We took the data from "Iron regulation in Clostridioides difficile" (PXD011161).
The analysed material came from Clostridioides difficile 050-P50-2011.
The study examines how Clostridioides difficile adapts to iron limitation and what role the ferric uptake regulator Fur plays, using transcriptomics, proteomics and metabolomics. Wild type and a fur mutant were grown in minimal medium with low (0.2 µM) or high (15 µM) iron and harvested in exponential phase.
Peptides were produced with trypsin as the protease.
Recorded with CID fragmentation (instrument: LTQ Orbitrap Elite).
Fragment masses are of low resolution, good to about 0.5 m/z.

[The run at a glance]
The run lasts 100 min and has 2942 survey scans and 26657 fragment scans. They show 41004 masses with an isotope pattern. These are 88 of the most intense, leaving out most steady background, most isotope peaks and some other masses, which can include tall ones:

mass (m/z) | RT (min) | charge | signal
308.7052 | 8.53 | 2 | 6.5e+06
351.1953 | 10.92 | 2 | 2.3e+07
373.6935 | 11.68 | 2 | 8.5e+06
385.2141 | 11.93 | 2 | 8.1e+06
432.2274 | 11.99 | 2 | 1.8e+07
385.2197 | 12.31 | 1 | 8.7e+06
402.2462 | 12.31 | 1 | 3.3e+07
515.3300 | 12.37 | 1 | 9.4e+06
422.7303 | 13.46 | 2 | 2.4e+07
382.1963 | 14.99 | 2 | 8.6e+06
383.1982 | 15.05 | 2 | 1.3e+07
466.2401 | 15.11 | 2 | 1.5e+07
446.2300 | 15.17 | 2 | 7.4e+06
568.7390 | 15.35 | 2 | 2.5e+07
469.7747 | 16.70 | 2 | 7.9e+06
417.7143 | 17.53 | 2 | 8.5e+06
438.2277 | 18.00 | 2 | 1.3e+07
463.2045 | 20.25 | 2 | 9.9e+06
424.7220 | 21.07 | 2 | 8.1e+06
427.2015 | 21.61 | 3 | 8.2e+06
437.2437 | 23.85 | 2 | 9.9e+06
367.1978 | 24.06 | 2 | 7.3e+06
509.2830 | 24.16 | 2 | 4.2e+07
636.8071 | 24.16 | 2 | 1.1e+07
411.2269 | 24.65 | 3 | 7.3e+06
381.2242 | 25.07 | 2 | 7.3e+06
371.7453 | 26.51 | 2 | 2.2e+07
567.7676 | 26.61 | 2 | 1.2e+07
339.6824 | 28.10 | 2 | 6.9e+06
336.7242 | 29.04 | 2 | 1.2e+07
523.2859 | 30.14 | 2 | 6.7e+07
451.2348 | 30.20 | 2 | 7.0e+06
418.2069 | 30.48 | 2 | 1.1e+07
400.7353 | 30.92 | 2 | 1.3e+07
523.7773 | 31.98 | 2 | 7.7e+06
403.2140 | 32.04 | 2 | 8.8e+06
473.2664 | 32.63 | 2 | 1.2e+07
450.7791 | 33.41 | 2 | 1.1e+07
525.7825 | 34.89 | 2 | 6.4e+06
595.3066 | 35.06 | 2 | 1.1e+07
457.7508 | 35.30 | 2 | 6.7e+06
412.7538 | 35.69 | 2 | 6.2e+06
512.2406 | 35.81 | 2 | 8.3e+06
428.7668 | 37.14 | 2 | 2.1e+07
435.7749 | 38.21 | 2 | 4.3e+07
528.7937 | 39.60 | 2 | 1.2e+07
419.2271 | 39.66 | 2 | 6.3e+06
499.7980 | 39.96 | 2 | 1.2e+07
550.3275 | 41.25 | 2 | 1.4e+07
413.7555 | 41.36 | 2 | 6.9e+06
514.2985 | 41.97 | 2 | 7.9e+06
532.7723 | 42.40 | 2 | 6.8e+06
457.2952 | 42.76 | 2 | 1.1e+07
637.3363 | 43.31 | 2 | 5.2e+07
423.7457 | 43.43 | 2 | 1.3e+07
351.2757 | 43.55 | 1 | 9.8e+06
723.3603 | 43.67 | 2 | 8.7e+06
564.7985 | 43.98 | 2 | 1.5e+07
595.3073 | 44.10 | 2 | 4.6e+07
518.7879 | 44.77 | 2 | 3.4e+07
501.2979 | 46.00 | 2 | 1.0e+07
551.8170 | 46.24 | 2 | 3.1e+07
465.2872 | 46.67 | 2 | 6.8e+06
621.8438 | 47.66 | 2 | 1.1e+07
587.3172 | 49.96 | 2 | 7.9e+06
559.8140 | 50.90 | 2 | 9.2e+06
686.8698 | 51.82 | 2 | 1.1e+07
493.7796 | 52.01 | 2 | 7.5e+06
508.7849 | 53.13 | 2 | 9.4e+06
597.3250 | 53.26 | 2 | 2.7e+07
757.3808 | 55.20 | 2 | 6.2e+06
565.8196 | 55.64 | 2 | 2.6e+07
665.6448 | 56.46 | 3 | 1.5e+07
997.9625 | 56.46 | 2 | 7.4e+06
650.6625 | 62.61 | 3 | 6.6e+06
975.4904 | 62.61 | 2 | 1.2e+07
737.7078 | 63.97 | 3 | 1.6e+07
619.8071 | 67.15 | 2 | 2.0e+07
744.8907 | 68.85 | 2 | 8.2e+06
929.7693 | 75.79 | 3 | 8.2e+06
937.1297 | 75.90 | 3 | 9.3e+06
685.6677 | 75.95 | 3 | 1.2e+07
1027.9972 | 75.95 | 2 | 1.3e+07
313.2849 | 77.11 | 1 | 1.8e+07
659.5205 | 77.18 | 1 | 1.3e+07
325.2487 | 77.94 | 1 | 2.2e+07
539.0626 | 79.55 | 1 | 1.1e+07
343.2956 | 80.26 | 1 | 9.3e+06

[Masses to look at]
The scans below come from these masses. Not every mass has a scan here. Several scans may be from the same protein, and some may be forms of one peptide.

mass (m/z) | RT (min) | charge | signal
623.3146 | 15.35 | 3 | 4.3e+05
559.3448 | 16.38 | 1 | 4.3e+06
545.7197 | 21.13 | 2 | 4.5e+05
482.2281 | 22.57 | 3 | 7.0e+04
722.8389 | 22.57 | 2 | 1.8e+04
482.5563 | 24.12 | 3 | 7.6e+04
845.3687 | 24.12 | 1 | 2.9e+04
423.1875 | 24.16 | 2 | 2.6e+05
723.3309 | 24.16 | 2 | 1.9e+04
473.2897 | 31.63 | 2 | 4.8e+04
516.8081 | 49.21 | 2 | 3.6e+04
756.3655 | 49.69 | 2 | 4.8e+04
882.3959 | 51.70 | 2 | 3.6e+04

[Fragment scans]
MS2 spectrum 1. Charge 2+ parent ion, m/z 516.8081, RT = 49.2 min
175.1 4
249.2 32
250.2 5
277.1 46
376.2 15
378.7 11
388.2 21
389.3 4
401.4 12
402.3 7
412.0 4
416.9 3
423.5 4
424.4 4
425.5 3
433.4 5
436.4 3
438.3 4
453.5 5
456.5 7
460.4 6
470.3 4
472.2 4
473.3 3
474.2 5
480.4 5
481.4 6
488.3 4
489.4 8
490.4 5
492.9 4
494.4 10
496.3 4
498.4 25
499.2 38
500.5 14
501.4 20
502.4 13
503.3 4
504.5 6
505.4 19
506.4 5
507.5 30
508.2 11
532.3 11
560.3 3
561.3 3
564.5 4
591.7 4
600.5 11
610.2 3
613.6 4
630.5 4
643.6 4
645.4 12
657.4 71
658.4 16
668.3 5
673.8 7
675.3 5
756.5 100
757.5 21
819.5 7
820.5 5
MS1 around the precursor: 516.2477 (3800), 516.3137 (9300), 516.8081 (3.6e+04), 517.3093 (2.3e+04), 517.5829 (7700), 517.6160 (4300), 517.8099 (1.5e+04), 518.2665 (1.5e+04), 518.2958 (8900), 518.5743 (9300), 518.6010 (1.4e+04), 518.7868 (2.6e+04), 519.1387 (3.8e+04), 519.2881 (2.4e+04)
Putative IDs:
* LYVGVIPSGK, near certain
Source protein: Helicase (BN1095_1230021, A0A031W9T3)
Assignments: 388.2 y_4, 501.4 y_5, 600.5 y_6, 657.4 y_7, 756.5 y_8, 378.7 y_8(2+), 277.1 b_2, 376.2 b_3, 433.4 b_4, 532.3 b_5, 645.4 b_6, 249.2 a_2, 389.3 y_4 isotope, 658.4 y_7 isotope, 757.5 y_8 isotope

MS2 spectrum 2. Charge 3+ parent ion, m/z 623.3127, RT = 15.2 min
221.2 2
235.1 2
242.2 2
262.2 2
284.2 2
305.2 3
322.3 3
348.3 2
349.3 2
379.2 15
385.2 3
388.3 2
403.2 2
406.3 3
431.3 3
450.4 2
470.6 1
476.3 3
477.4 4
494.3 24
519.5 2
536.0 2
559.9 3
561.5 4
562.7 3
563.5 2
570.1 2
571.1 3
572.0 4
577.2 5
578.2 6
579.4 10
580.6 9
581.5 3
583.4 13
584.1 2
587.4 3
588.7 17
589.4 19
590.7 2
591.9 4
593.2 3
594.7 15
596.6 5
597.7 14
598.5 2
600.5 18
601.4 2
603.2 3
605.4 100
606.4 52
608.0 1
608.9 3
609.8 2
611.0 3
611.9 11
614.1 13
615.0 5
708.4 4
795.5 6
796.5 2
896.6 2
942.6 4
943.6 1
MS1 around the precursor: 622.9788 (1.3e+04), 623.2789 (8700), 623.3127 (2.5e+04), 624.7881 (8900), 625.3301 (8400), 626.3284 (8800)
Putative IDs: no reliable match

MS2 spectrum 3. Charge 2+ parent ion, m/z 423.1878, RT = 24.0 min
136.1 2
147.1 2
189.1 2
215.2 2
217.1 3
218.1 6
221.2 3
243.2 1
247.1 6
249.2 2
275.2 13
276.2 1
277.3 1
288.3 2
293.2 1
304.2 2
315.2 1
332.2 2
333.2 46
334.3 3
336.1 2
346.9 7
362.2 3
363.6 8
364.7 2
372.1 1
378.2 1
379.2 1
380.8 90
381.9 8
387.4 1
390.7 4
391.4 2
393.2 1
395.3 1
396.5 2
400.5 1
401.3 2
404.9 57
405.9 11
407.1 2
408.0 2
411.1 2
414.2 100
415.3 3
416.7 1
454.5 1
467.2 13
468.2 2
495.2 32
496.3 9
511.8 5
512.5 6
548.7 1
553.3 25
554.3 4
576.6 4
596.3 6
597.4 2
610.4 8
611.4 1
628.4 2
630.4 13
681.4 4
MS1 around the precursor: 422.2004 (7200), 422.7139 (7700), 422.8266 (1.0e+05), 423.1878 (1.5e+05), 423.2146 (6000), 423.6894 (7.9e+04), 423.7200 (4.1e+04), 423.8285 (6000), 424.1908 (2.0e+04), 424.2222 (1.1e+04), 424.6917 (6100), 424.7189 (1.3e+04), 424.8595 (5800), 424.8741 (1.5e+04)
Putative IDs:
* EYGYDAK, near certain
Source protein: Polysaccharide deacetylase (pdaA_6, A0AB74R4C1)
Assignments: 218.1 y_2, 333.2 y_3, 553.3 y_5, 275.2 b_2-18, 332.2 b_3-18, 495.2 b_4-18, 610.4 b_5-18, 681.4 b_6-18, 414.2 parent-18(2+), 554.3 y_5 isotope, 611.4 b_5-18 isotope

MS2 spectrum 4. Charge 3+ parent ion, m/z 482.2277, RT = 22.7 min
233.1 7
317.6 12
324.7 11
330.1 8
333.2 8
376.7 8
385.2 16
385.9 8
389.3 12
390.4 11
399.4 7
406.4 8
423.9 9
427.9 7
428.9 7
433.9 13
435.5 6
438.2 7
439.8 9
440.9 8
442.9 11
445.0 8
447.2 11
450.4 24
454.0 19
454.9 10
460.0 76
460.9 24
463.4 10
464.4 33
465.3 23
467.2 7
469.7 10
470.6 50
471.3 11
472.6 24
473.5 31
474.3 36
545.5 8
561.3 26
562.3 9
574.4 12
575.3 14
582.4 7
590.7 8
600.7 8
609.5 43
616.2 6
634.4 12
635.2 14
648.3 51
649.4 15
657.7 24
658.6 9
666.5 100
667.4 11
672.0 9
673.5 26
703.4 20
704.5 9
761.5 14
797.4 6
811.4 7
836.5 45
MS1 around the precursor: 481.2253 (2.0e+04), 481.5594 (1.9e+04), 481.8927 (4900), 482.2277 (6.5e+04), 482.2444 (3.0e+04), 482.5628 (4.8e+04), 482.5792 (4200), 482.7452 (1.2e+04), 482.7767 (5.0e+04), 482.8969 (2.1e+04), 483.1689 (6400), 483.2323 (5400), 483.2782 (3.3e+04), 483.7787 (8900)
Putative IDs:
* LNKYDYSNNGEK, near certain
Source protein: Polysaccharide deacetylase (pdaA_6, A0AB74R4C1)
Assignments: 333.2 y_3, 447.2 y_4, 561.3 y_5, 648.3 y_6, 324.7 y_6(2+), 811.4 y_7, 406.4 y_7(2+), 545.5 y_9(2+), 609.5 y_10(2+), 666.5 y_11(2+), 634.4 b_5, 797.4 b_6, 399.4 b_6(2+), 442.9 b_7(2+), 562.3 y_5 isotope, 649.4 y_6 isotope

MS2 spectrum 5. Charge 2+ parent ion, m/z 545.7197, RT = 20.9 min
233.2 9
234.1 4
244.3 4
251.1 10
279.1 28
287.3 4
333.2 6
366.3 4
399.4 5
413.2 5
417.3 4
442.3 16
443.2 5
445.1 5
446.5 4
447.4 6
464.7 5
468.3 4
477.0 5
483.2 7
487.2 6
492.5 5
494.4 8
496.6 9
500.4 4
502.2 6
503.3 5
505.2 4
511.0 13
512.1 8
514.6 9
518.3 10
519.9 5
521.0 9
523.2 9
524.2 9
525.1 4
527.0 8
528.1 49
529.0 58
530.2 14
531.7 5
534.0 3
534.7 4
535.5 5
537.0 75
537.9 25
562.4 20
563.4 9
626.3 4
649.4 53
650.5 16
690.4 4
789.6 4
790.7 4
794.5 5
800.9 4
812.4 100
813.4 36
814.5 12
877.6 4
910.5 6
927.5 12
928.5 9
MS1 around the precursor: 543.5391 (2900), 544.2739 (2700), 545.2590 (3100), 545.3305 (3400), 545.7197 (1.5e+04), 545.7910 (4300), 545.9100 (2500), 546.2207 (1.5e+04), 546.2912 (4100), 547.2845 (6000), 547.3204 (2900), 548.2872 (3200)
Putative IDs:
* YDYSNN(deam)GEK, toss-up
* YDYSN(deam)NGEK, toss-up
Source protein: Polysaccharide deacetylase (pdaA_6, A0AB74R4C1)
Assignments, taking the likeliest candidate: 333.2 y_3, 562.4 y_5, 649.4 y_6, 812.4 y_7, 927.5 y_8, 279.1 b_2, 442.3 b_3, 794.5 y_7-18, 910.5 y_8-17, 626.3 b_5-17, 251.1 a_2, 537.0 parent-18(2+), 443.2 b_3 isotope, 563.4 y_5 isotope, 650.5 y_6 isotope, 813.4 y_7 isotope

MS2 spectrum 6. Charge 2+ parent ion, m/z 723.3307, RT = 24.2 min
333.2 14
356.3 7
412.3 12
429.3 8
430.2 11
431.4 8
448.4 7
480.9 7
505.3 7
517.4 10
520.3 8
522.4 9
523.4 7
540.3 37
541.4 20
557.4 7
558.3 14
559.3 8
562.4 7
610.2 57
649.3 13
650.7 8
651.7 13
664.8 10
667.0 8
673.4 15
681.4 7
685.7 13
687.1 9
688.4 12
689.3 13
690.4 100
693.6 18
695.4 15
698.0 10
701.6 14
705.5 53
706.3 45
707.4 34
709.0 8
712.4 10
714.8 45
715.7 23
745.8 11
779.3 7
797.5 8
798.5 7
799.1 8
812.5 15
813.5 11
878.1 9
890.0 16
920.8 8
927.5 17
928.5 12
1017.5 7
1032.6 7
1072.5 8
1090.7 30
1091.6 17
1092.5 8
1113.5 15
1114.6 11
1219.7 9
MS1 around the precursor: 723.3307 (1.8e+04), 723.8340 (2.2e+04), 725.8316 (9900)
Putative IDs:
* LNKYDYSNN(deam)GEK, near certain
Source protein: Polysaccharide deacetylase (pdaA_6, A0AB74R4C1)
Assignments: 333.2 y_3, 448.4 y_4, 562.4 y_5, 649.3 y_6, 812.5 y_7, 927.5 y_8, 1090.7 y_9, 610.2 y_10(2+), 667.0 y_11(2+), 356.3 b_3, 797.5 b_6, 1113.5 b_9, 557.4 b_9(2+), 430.2 y_4-18, 1072.5 y_9-18, 779.3 b_6-18, 714.8 parent-18(2+), 928.5 y_8 isotope, 1091.6 y_9 isotope, 1114.6 b_9 isotope

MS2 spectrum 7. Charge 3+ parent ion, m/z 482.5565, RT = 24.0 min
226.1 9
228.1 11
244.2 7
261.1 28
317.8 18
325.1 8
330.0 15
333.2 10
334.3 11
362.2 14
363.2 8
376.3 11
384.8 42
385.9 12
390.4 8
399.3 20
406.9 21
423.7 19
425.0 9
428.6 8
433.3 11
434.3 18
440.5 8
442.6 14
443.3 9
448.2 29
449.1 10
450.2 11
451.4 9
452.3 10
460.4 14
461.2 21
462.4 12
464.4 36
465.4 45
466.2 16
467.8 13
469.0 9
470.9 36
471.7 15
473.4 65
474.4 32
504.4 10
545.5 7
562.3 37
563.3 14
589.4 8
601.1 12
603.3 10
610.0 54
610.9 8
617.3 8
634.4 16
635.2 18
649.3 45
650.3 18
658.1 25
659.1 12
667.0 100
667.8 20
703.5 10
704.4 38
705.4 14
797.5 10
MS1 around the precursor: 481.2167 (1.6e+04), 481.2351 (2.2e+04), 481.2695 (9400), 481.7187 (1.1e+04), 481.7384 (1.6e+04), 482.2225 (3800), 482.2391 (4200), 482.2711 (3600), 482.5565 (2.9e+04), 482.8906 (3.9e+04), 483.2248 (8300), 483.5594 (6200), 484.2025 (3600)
The same neutral mass as scan 6, in a different charge state and at about the same time. The peaks in common include scan 6's b_6, y_3, y_4, y_5, y_6, y_10(2+) and y_11(2+).
Putative IDs:
* LNKYDYSNN(deam)GEK, very likely
Source protein: Polysaccharide deacetylase (pdaA_6, A0AB74R4C1)
Assignments: 333.2 y_3, 448.2 y_4, 562.3 y_5, 649.3 y_6, 325.1 y_6(2+), 464.4 y_8(2+), 610.0 y_10(2+), 667.0 y_11(2+), 228.1 b_2, 634.4 b_5, 317.8 b_5(2+), 797.5 b_6, 399.3 b_6(2+), 449.1 y_4 isotope, 563.3 y_5 isotope

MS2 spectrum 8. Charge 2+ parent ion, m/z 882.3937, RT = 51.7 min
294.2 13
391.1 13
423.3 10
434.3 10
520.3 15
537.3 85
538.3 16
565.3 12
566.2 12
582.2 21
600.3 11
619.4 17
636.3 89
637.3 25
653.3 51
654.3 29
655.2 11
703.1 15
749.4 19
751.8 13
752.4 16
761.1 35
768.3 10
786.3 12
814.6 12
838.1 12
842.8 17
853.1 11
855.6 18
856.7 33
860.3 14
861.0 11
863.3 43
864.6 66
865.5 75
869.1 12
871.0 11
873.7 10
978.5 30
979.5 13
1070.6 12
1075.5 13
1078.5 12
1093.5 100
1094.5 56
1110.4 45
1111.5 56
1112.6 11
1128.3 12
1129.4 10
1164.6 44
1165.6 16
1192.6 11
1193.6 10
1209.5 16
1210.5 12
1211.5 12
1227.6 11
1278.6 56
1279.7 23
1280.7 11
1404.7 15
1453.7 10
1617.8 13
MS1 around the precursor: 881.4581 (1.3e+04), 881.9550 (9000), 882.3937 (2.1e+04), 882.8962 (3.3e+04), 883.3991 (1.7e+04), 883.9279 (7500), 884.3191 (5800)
Putative IDs:
* ENNQNADDNIVNEFK, near certain
Source protein: Helicase (BN1095_1230021, A0A031W9T3)
Assignments: 294.2 y_2, 423.3 y_3, 537.3 y_4, 636.3 y_5, 749.4 y_6, 863.3 y_7, 978.5 y_8, 1093.5 y_9, 1164.6 y_10, 1278.6 y_11, 761.1 y_13(2+), 600.3 b_5, 786.3 b_7, 1227.6 b_11, 520.3 y_4-17, 619.4 y_5-17, 1075.5 y_9-18, 582.2 b_5-18, 653.3 b_6-18, 768.3 b_7-18, 1110.4 b_10-18, 1111.5 b_10-17, 1209.5 b_11-18, 1453.7 b_13-17, 1617.8 b_14 or y_14-17, 873.7 parent-18(2+), 538.3 y_4 isotope, 637.3 y_5 isotope, 979.5 y_8 isotope, 1094.5 y_9 isotope, 1112.6 b_10-17 isotope, 1165.6 y_10 isotope, 1279.7 y_11 isotope

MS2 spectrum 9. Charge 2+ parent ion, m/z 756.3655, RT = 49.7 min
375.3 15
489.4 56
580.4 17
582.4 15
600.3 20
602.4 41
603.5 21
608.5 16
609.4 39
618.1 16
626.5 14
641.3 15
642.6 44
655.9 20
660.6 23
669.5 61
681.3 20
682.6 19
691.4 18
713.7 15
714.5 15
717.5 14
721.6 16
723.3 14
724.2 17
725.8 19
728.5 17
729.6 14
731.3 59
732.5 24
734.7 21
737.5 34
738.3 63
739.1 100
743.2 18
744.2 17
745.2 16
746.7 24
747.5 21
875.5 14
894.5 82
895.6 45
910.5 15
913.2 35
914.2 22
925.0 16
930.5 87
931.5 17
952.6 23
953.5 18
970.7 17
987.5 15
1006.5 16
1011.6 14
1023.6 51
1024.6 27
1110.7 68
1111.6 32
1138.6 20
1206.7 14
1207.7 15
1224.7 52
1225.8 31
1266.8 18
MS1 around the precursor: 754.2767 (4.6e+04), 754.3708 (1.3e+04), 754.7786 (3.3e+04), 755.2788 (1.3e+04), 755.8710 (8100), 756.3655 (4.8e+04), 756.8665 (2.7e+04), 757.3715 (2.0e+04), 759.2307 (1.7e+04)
Putative IDs:
* SSINSEYELDNLK, near certain
Source protein: Helicase (BN1095_1230021, A0A031W9T3)
Assignments: 602.4 y_5, 731.3 y_6, 894.5 y_7, 1023.6 y_8, 1110.7 y_9, 1224.7 y_10, 669.5 y_11(2+), 910.5 b_8, 1138.6 b_10, 600.3 b_6-18, 489.4 y_4 or b_5, 1006.5 b_9-17 or y_8-17, 603.5 y_5 isotope, 732.5 y_6 isotope, 895.6 y_7 isotope, 1024.6 y_8 isotope, 1111.6 y_9 isotope, 1225.8 y_10 isotope

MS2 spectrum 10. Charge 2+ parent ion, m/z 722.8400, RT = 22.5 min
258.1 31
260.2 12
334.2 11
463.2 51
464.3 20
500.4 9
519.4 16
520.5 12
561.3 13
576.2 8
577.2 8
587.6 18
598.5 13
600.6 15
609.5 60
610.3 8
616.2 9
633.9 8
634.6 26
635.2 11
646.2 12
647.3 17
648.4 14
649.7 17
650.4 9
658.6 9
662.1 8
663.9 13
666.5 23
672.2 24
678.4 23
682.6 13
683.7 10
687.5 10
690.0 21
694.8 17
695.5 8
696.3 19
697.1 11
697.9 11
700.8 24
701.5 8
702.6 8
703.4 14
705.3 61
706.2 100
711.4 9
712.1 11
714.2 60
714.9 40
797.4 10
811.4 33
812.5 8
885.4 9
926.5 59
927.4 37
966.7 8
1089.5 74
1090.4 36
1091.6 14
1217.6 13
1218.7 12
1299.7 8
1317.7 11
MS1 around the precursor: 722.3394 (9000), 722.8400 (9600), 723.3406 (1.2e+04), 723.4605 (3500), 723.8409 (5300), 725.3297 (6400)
Same neutral mass as scan 4, at another charge and at about the same time. Shared peaks include scan 4's b_6, y_5, y_6, y_7, y_10(2+) and y_11(2+).
Putative IDs:
* LNKYDYSNNGEK, near certain
Source protein: Polysaccharide deacetylase (pdaA_6, A0AB74R4C1)
Assignments: 561.3 y_5, 648.4 y_6, 811.4 y_7, 926.5 y_8, 1089.5 y_9, 1217.6 y_10, 609.5 y_10(2+), 666.5 y_11(2+), 519.4 b_4, 797.4 b_6, 714.2 parent-18(2+), 812.5 y_7 isotope, 927.4 y_8 isotope, 1090.4 y_9 isotope, 1218.7 y_10 isotope

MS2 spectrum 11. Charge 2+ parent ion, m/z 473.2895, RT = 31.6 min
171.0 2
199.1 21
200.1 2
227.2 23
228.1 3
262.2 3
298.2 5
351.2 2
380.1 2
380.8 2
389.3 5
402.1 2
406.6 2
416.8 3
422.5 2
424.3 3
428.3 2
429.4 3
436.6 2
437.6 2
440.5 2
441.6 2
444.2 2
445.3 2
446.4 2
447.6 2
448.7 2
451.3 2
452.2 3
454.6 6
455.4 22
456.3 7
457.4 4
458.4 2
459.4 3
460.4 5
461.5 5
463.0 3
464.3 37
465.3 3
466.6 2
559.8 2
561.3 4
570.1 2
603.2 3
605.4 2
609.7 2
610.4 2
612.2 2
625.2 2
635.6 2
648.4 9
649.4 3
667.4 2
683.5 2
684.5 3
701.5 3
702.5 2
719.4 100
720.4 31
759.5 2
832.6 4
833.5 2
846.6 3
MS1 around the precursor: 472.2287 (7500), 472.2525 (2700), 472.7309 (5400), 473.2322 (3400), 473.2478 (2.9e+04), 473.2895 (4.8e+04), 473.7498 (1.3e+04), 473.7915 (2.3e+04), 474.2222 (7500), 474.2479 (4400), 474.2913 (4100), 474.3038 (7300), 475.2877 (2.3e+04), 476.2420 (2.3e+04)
Putative IDs:
* IIASTATIR, near certain
Source protein: Helicase (BN1095_1230021, A0A031W9T3)
Assignments: 389.3 y_3, 460.4 y_4, 561.3 y_5, 648.4 y_6, 719.4 y_7, 832.6 y_8, 416.8 y_8(2+), 227.2 b_2, 298.2 b_3, 701.5 y_7-18, 199.1 a_2, 464.3 parent-18(2+), 649.4 y_6 isotope, 720.4 y_7 isotope, 833.5 y_8 isotope

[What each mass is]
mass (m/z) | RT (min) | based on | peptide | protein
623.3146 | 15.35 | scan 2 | unknown | -
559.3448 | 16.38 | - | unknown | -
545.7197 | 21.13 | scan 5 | YDYSNN(deam)GEK (site uncertain) | Polysaccharide deacetylase (A0AB74R4C1)
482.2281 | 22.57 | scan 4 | LNKYDYSNNGEK | Polysaccharide deacetylase (A0AB74R4C1)
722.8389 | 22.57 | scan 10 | LNKYDYSNNGEK | Polysaccharide deacetylase (A0AB74R4C1)
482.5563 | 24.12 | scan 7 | LNKYDYSNN(deam)GEK | Polysaccharide deacetylase (A0AB74R4C1)
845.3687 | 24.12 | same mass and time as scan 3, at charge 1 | EYGYDAK | Polysaccharide deacetylase (A0AB74R4C1)
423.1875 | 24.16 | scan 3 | EYGYDAK | Polysaccharide deacetylase (A0AB74R4C1)
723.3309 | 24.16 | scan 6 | LNKYDYSNN(deam)GEK | Polysaccharide deacetylase (A0AB74R4C1)
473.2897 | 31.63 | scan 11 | IIASTATIR | Helicase (A0A031W9T3)
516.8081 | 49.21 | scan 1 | LYVGVIPSGK | Helicase (A0A031W9T3)
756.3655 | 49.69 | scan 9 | SSINSEYELDNLK | Helicase (A0A031W9T3)
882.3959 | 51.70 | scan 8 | ENNQNADDNIVNEFK | Helicase (A0A031W9T3)

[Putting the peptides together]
- Scans 1, 8, 9 and 11: 4 peptides of Helicase (BN1095_1230021, A0A031W9T3). These scans cover residues 613-625, 771-779, 821-830 and 1081-1095 of its 1175 residues.
- Scans 3, 4, 5, 6, 7 and 10: 3 peptides of Polysaccharide deacetylase (pdaA_6, A0AB74R4C1). These scans cover residues 71-77 and 83-94 of its 293 residues.